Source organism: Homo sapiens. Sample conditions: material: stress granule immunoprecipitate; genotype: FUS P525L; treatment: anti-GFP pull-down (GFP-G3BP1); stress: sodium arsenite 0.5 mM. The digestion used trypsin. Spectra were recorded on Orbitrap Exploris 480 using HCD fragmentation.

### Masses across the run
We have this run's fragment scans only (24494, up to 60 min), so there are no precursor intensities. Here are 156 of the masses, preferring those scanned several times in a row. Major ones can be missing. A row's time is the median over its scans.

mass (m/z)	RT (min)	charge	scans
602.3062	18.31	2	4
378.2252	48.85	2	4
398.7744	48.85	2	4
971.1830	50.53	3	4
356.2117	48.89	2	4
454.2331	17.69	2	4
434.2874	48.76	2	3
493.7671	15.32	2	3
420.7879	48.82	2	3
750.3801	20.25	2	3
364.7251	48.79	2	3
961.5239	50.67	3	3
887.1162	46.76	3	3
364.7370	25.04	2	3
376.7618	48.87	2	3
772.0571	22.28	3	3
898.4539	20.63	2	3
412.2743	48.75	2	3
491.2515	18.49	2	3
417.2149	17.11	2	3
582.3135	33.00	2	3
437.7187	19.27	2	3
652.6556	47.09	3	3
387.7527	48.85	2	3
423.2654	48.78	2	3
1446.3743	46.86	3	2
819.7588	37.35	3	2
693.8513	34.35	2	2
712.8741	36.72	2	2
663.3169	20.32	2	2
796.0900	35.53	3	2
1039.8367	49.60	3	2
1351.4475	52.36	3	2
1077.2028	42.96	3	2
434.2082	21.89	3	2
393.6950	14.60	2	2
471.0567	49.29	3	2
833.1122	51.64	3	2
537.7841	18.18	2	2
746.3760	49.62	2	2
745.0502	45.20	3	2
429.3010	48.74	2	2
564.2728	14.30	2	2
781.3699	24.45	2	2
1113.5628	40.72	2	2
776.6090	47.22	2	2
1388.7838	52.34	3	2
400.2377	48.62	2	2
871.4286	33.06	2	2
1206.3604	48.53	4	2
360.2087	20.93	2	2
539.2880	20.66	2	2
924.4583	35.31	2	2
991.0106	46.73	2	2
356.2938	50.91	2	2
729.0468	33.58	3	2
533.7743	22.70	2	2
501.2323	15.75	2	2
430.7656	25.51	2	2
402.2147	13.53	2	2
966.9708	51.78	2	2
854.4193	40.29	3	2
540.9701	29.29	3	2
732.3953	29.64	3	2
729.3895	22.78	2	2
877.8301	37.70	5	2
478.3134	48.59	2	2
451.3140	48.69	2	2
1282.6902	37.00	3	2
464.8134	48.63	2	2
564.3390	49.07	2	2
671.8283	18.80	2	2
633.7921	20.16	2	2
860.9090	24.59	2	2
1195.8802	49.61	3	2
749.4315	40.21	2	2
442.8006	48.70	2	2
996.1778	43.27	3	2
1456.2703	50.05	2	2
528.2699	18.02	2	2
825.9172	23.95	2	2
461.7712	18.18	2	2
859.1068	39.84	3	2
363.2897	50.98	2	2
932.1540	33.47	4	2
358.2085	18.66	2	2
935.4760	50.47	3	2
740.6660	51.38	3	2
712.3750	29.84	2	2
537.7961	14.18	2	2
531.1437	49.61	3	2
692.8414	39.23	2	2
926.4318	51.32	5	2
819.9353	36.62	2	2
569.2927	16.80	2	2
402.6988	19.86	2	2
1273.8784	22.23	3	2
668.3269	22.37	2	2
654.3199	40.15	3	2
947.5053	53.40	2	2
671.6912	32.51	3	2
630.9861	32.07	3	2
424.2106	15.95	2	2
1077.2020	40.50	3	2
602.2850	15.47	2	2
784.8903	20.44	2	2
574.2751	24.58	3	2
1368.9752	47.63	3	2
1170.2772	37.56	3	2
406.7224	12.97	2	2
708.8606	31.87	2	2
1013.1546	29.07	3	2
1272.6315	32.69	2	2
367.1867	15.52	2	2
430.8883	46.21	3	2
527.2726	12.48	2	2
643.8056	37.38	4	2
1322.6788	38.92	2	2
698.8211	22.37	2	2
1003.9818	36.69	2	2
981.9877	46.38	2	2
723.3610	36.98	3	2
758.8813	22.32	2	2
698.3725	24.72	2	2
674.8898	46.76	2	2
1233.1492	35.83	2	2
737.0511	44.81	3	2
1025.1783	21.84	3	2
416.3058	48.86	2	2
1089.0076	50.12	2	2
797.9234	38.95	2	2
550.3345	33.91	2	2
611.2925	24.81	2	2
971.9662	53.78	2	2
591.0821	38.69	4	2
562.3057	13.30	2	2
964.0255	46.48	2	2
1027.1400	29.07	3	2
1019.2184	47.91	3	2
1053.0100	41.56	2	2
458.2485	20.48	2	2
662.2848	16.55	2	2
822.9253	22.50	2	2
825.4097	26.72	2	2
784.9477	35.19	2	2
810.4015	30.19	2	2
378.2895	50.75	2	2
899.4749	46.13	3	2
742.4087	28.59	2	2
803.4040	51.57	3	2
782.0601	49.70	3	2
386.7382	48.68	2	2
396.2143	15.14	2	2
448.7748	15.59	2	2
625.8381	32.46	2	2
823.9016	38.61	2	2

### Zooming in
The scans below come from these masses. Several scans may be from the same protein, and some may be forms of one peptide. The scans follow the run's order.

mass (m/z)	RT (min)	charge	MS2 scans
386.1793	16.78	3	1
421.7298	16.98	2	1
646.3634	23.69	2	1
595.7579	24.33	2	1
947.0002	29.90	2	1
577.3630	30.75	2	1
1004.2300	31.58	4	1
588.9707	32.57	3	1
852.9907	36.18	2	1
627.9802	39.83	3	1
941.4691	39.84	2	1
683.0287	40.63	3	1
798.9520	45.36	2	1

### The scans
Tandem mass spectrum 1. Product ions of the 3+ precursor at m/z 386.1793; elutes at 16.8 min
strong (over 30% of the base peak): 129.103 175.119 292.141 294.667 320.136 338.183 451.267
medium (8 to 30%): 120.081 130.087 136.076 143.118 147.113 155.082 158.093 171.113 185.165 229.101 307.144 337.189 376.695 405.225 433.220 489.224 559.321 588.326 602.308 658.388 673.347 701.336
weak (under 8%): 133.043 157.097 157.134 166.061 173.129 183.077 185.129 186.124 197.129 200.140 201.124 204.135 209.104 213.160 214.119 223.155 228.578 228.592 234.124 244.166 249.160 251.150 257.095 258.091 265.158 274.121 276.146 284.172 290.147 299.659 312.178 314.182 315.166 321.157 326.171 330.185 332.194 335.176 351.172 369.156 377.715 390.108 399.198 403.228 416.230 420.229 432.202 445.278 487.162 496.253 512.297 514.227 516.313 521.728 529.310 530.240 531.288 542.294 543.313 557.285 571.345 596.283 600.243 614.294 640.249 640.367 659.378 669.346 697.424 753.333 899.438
Suggested sequence: PC[+57.0215]DNLHLC[+57.0215]K [90%]
Protein: Zinc finger CCCH-type antiviral protein 1 (ZC3HAV1, Q7Z2W4)
Fragment assignments:
  129.103 y(1)-H2O+
  130.087 y(1)-NH3+
  133.043 Imm-C(cam)
  147.113 y(1)+
  258.091 b(2)+
  307.144 y(2)+
  369.156 b(6)++
  420.229 y(3)+
  487.162 b(4)+
  521.728 y(8)-NH3++
  530.240 y(8)++
  557.285 y(4)+
  600.243 b(5)+
  899.438 y(7)+

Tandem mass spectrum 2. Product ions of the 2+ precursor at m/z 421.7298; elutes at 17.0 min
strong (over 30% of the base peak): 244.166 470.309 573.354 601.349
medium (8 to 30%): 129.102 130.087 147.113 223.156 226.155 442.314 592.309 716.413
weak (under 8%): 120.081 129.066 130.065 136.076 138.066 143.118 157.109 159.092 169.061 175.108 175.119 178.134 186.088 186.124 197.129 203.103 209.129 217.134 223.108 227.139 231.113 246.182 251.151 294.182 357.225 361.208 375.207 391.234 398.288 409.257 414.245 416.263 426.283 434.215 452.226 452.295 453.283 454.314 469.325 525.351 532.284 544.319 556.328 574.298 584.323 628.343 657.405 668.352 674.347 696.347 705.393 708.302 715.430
Suggested sequence: HIGGSPFK [98%]
Protein: Filamin-A (FLNA, P21333)
Fragment assignments:
  120.081 Imm-F
  129.102 y(1)-H2O+
  130.087 y(1)-NH3+
  147.113 y(1)+
  223.156 a(2)+
  251.151 b(2)+
  294.182 y(2)+
  391.234 y(3)+
  434.215 b(5)-H2O+
  452.226 b(5)+
  574.298 y(6)-H2O+
  592.309 y(6)+
  668.352 a(7)+
  696.347 b(7)+
  705.393 y(7)+

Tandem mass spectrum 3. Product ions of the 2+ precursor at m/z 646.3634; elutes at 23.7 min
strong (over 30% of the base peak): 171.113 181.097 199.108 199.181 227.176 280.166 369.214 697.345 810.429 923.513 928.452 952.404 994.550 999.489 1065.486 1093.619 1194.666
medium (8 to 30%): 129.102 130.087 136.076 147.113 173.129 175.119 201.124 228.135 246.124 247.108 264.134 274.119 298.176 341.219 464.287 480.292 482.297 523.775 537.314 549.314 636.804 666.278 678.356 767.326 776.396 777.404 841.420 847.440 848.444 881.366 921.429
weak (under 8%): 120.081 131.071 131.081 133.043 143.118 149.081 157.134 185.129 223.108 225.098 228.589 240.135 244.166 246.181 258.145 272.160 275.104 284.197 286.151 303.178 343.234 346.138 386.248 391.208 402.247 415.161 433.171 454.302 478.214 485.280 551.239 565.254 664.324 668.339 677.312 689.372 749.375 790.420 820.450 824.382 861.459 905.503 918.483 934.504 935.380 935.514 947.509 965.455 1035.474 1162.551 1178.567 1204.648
Suggested sequence: PTVALLC[+57.0215]GPHVK [99%]
Protein: Enhancer of mRNA-decapping protein 3 (EDC3, Q96F86)
Fragment assignments:
  129.102 y(1)-H2O+
  130.087 y(1)-NH3+
  133.043 Imm-C(cam)
  147.113 y(1)+
  157.134 int(AL-CO)
  171.113 a(2)+
  173.129 int(TV-CO)
  181.097 b(2)-H2O+
  185.129 int(AL)
  199.108 b(2)+
  199.181 int(LL-CO)
  201.124 int(TV)
  227.176 int(LL)
  246.181 y(2)+
  272.160 int(TVA)
  280.166 b(3)-H2O+
  284.197 int(VAL)
  298.176 b(3)+
  341.219 a(4)+
  369.214 b(4)+
  391.208 int(GPHV)
  454.302 a(5)+
  464.287 b(5)-H2O+
  480.292 y(4)+
  482.297 b(5)+
  523.775 b(10)++
  537.314 y(5)+
  697.345 y(6)+
  810.429 y(7)+
  923.513 y(8)+
  994.550 y(9)+
  1093.619 y(10)+
  1194.666 y(11)+

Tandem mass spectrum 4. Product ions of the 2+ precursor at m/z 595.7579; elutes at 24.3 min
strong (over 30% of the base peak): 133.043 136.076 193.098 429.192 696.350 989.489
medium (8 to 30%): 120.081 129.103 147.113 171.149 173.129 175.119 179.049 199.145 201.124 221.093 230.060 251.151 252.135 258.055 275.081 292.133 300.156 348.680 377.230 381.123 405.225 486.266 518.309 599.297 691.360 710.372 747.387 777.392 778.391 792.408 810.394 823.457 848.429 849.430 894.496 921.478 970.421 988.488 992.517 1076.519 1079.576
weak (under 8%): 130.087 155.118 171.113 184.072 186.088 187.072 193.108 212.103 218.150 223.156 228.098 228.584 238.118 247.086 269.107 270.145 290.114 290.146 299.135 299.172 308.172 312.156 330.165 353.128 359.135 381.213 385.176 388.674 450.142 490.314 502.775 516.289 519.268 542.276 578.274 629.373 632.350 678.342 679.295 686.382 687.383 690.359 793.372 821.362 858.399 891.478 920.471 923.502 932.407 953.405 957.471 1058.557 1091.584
Suggested sequence: GYC[+57.0215]NPGIHLC[+57.0215] [99%]
Protein: Zinc finger CCCH-type antiviral protein 1 (ZC3HAV1, Q7Z2W4)
Fragment assignments:
  133.043 Imm-C(cam)
  136.076 Imm-Y
  179.049 y(1)+
  193.098 a(2)+
  221.093 b(2)+
  292.133 y(2)+
  300.156 y(5)++
  308.172 int(GIH)
  348.680 y(6)++
  353.128 a(3)+
  381.123 b(3)+
  405.225 int(PGIH)
  429.192 y(3)+
  518.309 int(PGIHL)
  542.276 y(4)+
  599.297 y(5)+
  696.350 y(6)+
  793.372 y(7)-NH3+
  810.394 y(7)+
  953.405 y(8)-NH3+
  970.421 y(8)+

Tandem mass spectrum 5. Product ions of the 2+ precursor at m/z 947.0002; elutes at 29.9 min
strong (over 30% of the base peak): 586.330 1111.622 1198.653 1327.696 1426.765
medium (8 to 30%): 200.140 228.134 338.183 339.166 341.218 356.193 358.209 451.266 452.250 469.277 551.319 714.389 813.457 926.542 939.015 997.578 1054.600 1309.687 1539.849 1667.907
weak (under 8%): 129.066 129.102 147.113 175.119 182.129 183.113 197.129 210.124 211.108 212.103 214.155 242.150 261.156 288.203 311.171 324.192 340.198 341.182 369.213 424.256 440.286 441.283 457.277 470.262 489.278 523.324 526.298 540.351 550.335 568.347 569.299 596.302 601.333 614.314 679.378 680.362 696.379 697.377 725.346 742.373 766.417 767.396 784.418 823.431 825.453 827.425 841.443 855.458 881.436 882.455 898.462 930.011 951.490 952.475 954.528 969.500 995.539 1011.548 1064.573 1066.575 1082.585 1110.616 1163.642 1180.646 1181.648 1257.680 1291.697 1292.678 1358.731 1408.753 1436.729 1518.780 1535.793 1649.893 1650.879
Suggested sequence: KFMQTFVLAPEGSVPNK [90%]
Protein: Ras GTPase-activating protein-binding protein 2 (G3BP2, Q9UN86)
Fragment assignments:
  129.102 y(1)-H2O+
  147.113 y(1)+
  261.156 y(2)+
  340.198 y(3)-H2O+
  341.182 y(3)-NH3+
  358.209 y(3)+
  457.277 y(4)+
  526.298 y(5)-H2O+
  601.333 y(6)+
  827.425 y(8)+
  881.436 y(9)-NH3+
  882.455 b(7)+
  898.462 y(9)+
  995.539 b(8)+
  1011.548 y(10)+
  1066.575 b(9)+
  1110.616 y(11)+
  1257.680 y(12)+
  1292.678 b(11)+
  1358.731 y(13)+
  1436.729 b(13)+
  1518.780 b(14)-NH3+
  1535.793 b(14)+

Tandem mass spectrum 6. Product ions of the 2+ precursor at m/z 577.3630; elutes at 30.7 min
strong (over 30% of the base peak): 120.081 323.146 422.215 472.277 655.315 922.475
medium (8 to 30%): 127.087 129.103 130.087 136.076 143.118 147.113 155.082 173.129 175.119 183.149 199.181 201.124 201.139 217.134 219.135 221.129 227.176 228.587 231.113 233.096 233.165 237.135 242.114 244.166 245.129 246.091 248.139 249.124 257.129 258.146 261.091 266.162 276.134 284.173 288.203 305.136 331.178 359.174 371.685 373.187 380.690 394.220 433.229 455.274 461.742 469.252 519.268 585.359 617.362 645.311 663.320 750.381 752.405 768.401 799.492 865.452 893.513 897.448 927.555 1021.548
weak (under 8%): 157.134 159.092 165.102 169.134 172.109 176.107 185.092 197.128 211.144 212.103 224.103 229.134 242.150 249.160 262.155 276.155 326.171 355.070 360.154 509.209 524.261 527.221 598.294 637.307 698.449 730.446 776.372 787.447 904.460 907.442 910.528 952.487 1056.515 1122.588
Suggested sequence: LLQTLLPVEK [90%]
Protein: Rotatin (RTTN, Q86VV8)
Fragment assignments:
  129.103 y(1)-H2O+
  130.087 y(1)-NH3+
  147.113 y(1)+
  199.181 a(2)+
  227.176 b(2)+
  258.146 y(2)-H2O+
  276.155 y(2)+
  455.274 y(8)-H2O++
  472.277 y(4)+
  585.359 y(5)+
  698.449 y(6)+
  799.492 y(7)+
  910.528 y(8)-NH3+
  927.555 y(8)+

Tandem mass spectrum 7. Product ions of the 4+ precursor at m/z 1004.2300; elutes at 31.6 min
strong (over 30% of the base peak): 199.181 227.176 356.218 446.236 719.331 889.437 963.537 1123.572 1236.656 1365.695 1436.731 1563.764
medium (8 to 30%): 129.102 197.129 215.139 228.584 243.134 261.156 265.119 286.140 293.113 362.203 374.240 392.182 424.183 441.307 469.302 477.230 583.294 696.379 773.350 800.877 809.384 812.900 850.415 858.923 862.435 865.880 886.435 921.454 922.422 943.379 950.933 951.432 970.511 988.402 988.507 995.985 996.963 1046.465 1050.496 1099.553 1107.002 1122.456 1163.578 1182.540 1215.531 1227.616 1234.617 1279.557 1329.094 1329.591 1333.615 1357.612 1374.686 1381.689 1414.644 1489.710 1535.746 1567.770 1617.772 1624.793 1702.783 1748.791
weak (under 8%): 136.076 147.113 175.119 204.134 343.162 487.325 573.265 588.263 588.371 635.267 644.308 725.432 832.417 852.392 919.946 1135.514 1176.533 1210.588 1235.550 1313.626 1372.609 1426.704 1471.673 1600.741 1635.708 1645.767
Suggested sequence: ILEIPGPGDNQHFGDLHQTELGPSGAGC[+57.0215]QVGINQN[+0.9840]GTGK [90%]
Protein: Enhancer of mRNA-decapping protein 3 (EDC3, Q96F86)
Fragment assignments:
  129.102 y(1)-H2O+
  147.113 y(1)+
  199.181 a(2)+
  204.134 y(2)+
  227.176 b(2)+
  286.140 int(GDL)
  356.218 b(3)+
  362.203 y(4)+
  424.183 int(PGPGD)
  441.307 a(4)+
  469.302 b(4)+
  477.230 y(5)+
  588.263 y(6)-NH3+
  719.331 y(7)+
  832.417 y(8)+
  889.437 y(9)+
  988.507 y(10)+
  1182.540 y(35)+++
  1333.615 y(13)+
  1645.767 y(17)+
  1702.783 y(18)+

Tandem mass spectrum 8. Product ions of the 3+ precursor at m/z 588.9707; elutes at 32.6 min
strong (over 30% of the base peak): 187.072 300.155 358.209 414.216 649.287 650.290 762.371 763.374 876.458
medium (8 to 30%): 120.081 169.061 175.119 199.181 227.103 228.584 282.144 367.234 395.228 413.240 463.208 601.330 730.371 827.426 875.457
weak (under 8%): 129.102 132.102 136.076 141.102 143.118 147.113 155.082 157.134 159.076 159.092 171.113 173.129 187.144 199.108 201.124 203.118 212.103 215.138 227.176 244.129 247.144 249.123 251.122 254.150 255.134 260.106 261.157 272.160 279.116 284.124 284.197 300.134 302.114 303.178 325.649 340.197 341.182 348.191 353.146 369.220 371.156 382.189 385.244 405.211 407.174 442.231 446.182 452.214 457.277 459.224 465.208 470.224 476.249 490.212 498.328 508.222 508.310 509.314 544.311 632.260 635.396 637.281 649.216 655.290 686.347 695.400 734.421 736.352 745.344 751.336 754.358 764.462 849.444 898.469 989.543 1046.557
Against scan 5, the neutral mass is about 128.10 Da lighter. Recurring here: that scan's y(1)+, y(2)+, y(3)+, y(4)+, y(6)+, y(8)+ and y(9)+. Shifted by that mass: scan 5's b(7)+ to 754.358 (b(6)+ here).
Suggested sequence: FMQTFVLAPEGSVPNK [99%]
Protein: Ras GTPase-activating protein-binding protein 2 (G3BP2, Q9UN86)
Fragment assignments:
  120.081 Imm-F
  129.102 y(1)-H2O+
  147.113 y(1)+
  244.129 y(2)-NH3+
  251.122 a(2)+
  261.157 y(2)+
  279.116 b(2)+
  340.197 y(3)-H2O+
  341.182 y(3)-NH3+
  358.209 y(3)+
  405.211 y(8)-H2O++
  407.174 b(3)+
  414.216 y(8)++
  457.277 y(4)+
  490.212 b(4)-H2O+
  508.222 b(4)+
  544.311 y(5)+
  601.330 y(6)+
  637.281 b(5)-H2O+
  655.290 b(5)+
  730.371 y(7)+
  736.352 b(6)-H2O+
  754.358 b(6)+
  827.426 y(8)+
  898.469 y(9)+
Likely co-fragmented peptide: EGLLLWC[+57.0215]QR (2+, m/z 587.80): y(1)+ 175.119, b(2)+ 187.072, b(3)+ 300.155, y(2)+ 303.178, b(4)+ 413.240, y(3)+ 463.208, y(4)+ 649.287, y(5)+ 762.371, y(6)+ 875.457

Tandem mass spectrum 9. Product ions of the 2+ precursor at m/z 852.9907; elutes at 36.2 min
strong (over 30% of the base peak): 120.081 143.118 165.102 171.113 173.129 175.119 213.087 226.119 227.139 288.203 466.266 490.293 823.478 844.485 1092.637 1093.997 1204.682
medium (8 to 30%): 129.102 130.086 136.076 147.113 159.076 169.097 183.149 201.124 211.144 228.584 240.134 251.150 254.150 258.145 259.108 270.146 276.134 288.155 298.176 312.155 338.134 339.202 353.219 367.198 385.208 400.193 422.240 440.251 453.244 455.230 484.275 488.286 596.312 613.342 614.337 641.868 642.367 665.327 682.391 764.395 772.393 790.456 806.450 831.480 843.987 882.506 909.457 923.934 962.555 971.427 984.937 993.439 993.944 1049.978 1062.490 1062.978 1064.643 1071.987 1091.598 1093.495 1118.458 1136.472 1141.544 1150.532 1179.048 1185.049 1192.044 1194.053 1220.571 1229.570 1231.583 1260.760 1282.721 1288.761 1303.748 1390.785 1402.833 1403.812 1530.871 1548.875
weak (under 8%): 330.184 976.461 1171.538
Suggested sequence: [+42.0106]-ALASVLERPLPVNQR [99%]
Protein: Proteasome subunit beta type-5 (PSMB5, P28074)
Fragment assignments:
  175.119 y(1)+
  227.139 b(2)+
  240.134 int(ASV-H2O)
  258.145 int(ASV)
  298.176 b(3)+
  367.198 b(4)-H2O+
  385.208 b(4)+
  400.193 y(3)-NH3+
  466.266 b(5)-H2O+
  484.275 b(5)+
  490.293 y(8)++
  596.312 y(5)-NH3+
  613.342 y(5)+
  806.450 y(7)-NH3+
  823.478 y(7)+
  843.987 p-H2O++
  844.485 p-NH3++
  882.506 b(8)+
  962.555 y(8)-NH3+
  1064.643 a(10)+
  1091.598 y(9)-NH3+
  1092.637 b(10)+
  1204.682 y(10)-NH3+
  1260.760 a(12)+
  1288.761 b(12)+
  1303.748 y(11)-NH3+
  1390.785 y(12)-NH3+
  1530.871 b(14)+

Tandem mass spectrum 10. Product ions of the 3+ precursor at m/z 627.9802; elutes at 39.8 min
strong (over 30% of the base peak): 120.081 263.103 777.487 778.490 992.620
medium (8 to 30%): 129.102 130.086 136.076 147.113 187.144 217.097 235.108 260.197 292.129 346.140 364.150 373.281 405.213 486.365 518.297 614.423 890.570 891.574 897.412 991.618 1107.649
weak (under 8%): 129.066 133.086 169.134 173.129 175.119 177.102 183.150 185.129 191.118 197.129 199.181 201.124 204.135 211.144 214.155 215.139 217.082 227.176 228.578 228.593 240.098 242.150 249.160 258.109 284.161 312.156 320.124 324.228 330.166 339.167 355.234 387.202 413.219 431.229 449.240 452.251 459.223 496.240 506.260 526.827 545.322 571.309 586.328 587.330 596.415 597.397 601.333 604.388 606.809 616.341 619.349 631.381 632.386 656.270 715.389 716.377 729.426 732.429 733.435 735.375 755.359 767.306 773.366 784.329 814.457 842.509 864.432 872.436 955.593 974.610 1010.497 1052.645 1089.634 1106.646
Suggested sequence: SLEQLSDVILQC[+57.0215]YEGK [90%]
Protein: Rotatin (RTTN, Q86VV8)
Fragment assignments:
  129.102 y(1)-H2O+
  130.086 y(1)-NH3+
  136.076 Imm-Y
  147.113 y(1)+
  173.129 a(2)+
  201.124 b(2)+
  204.135 y(2)+
  312.156 b(3)-H2O+
  320.124 y(5)-NH3++
  330.166 b(3)+
  496.240 y(4)+
  571.309 b(5)+
  656.270 y(5)+
  755.359 b(7)-H2O+
  767.306 y(6)-NH3+
  773.366 b(7)+
  784.329 y(6)+
  872.436 b(8)+
  897.412 y(7)+
  1010.497 y(8)+
Likely co-fragmented peptide: FDTIYQILLK (2+, m/z 627.36): y(2)+ 260.197, b(2)+ 263.103, b(3)+ 364.150, y(3)+ 373.281, y(4)+ 486.365, y(5)+ 614.423, y(6)+ 777.487, y(7)+ 890.570, y(8)+ 991.618, y(9)+ 1106.646

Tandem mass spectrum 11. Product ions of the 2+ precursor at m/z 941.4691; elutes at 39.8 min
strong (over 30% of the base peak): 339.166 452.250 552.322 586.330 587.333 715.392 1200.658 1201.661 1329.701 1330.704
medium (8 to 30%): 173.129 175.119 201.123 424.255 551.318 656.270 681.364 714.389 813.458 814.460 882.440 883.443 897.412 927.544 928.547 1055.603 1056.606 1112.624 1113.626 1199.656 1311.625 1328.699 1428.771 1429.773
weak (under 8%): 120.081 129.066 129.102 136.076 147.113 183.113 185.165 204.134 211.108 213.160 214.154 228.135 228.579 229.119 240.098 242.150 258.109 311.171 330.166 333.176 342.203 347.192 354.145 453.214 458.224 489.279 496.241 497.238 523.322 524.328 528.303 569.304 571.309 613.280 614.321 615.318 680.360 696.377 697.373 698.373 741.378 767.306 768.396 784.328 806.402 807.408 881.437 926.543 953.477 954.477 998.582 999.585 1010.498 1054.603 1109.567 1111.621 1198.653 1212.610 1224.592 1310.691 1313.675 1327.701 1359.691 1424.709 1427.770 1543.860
Same neutral mass as scan 10, at another charge and at about the same time. The peaks in common include scan 10's b(5)+, y(1)+, y(2)+, y(4)+, y(5)+, y(6)+, y(7)+ and y(8)+.
Suggested sequence: SLEQLSDVILQC[+57.0215]YEGK [90%]
Protein: Rotatin (RTTN, Q86VV8)
Fragment assignments:
  129.102 y(1)-H2O+
  136.076 Imm-Y
  147.113 y(1)+
  173.129 a(2)+
  183.113 b(2)-H2O+
  201.123 b(2)+
  204.134 y(2)+
  330.166 b(3)+
  333.176 y(3)+
  458.224 b(4)+
  496.241 y(4)+
  497.238 y(8)-NH3++
  571.309 b(5)+
  656.270 y(5)+
  767.306 y(6)-NH3+
  784.328 y(6)+
  897.412 y(7)+
  1010.498 y(8)+
  1109.567 y(9)+
  1224.592 y(10)+
  1311.625 y(11)+
  1424.709 y(12)+

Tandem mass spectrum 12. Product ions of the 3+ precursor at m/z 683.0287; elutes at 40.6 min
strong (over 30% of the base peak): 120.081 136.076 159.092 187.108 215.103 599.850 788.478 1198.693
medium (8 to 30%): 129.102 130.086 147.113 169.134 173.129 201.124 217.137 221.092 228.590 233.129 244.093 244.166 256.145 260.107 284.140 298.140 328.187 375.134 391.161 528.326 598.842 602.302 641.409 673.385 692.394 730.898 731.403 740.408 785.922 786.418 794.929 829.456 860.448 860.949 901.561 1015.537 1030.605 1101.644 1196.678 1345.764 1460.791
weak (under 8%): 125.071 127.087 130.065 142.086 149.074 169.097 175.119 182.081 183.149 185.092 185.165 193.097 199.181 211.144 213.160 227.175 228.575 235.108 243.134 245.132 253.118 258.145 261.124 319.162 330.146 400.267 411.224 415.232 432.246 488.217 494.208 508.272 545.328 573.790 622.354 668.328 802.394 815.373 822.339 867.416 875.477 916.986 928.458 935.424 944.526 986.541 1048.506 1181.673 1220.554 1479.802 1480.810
Suggested sequence: DVIMQDFPAEIFLQRPK [99%]
Protein: Rotatin (RTTN, Q86VV8)
Fragment assignments:
  120.081 Imm-F
  129.102 y(1)-H2O+
  130.086 y(1)-NH3+
  147.113 y(1)+
  169.097 int(PA)
  185.165 int(VI-CO)
  187.108 a(2)+
  213.160 int(VI)
  215.103 b(2)+
  217.137 int(IM-CO)
  243.134 int(EI)
  244.093 int(QD)
  244.166 y(2)+
  245.132 int(IM)
  260.107 int(MQ)
  298.140 int(PAE)
  328.187 b(3)+
  375.134 int(MQD)
  391.161 int(QDF)
  400.267 y(3)+
  411.224 int(PAEI)
  488.217 int(IMQD)
  528.326 y(4)+
  599.850 y(10)++
  641.409 y(5)+
  673.385 y(11)++
  730.898 y(12)++
  731.403 y(12)++ isotope
  785.922 y(13)-H2O++
  786.418 y(13)-NH3++
  788.478 y(6)+
  794.929 y(13)++
  860.448 y(14)++
  860.949 y(14)++ isotope
  901.561 y(7)+
  916.986 y(15)++
  1030.605 y(8)+
  1101.644 y(9)+
  1181.673 y(10)-NH3+
  1198.693 y(10)+
  1345.764 y(11)+
  1460.791 y(12)+

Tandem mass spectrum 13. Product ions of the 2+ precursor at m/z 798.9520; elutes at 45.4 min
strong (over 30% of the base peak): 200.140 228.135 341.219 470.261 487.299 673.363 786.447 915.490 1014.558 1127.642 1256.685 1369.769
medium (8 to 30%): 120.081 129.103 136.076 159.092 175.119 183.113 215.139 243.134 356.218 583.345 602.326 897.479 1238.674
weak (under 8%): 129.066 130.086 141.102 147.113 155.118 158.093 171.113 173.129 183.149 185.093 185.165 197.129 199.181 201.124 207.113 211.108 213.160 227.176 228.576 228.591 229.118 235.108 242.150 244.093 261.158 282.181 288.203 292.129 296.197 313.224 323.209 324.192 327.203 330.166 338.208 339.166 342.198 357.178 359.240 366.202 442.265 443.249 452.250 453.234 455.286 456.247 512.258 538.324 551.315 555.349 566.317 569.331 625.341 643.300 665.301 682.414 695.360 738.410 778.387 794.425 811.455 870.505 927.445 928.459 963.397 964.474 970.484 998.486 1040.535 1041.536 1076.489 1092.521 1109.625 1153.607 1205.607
Suggested sequence: NLLELVELADQALR [99%]
Protein: Rotatin (RTTN, Q86VV8)
Fragment assignments:
  158.093 y(1)-NH3+
  175.119 y(1)+
  185.165 int(LV-CO)
  199.181 int(LL-CO)
  200.140 a(2)+
  201.124 int(VE-CO)
  211.108 b(2)-NH3+
  213.160 int(LV)
  215.139 int(LE-CO)
  227.176 int(LL)
  228.135 b(2)+
  229.118 int(VE)
  243.134 int(LE)
  244.093 int(DQ)
  288.203 y(2)+
  313.224 a(3)+
  323.209 b(3)-H2O+
  324.192 b(3)-NH3+
  338.208 int(LLE-H2O)
  341.219 b(3)+
  356.218 int(LLE)
  359.240 y(3)+
  442.265 a(4)+
  452.250 b(4)-H2O+
  453.234 b(4)-NH3+
  455.286 int(LELV)
  470.261 b(4)+
  487.299 y(4)+
  555.349 a(5)+
  566.317 b(5)-NH3+
  583.345 b(5)+
  602.326 y(5)+
  673.363 y(6)+
  682.414 b(6)+
  786.447 y(7)+
  794.425 b(7)-NH3+
  811.455 b(7)+
  897.479 y(8)-H2O+
  915.490 y(8)+
  1014.558 y(9)+
  1109.625 y(10)-H2O+
  1127.642 y(10)+
  1238.674 b(11)+
  1256.685 y(11)+
  1369.769 y(12)+

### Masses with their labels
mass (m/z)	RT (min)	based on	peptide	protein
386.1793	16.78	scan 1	PC[+57.0215]DNLHLC[+57.0215]K	ZC3HAV1
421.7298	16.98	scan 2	HIGGSPFK	FLNA
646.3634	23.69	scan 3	PTVALLC[+57.0215]GPHVK	EDC3
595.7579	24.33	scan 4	GYC[+57.0215]NPGIHLC[+57.0215]	ZC3HAV1
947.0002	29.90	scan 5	KFMQTFVLAPEGSVPNK	G3BP2
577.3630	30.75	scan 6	LLQTLLPVEK	RTTN
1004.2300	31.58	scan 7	ILEIPGPGDNQHFGDLHQTELGPSGAGC[+57.0215]QVGINQN[+0.9840]GTGK	EDC3
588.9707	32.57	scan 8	FMQTFVLAPEGSVPNK	G3BP2
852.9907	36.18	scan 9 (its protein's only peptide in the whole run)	[+42.0106]-ALASVLERPLPVNQR	PSMB5 (rests on one peptide)
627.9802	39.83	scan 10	SLEQLSDVILQC[+57.0215]YEGK	RTTN
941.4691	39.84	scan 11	SLEQLSDVILQC[+57.0215]YEGK	RTTN
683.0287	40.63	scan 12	DVIMQDFPAEIFLQRPK	RTTN
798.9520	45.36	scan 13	NLLELVELADQALR	RTTN

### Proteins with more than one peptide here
- Scans 1 and 4: 2 peptides of Zinc finger CCCH-type antiviral protein 1 (ZC3HAV1, Q7Z2W4). These scans cover residues 81-89 and 558-567 of its 902 residues.
- Scans 3 and 7: 2 peptides of Enhancer of mRNA-decapping protein 3 (EDC3, Q96F86). These scans cover residues 64-102 and 335-346 of its 508 residues.
- Scans 5 and 8: 2 peptides of Ras GTPase-activating protein-binding protein 2 (G3BP2, Q9UN86). These scans cover residues 107-123 of its 482 residues.
- Scans 6, 10, 11, 12 and 13: 4 peptides of Rotatin (RTTN, Q86VV8). These scans cover residues 212-228, 483-492, 567-580 and 1837-1852 of its 2226 residues.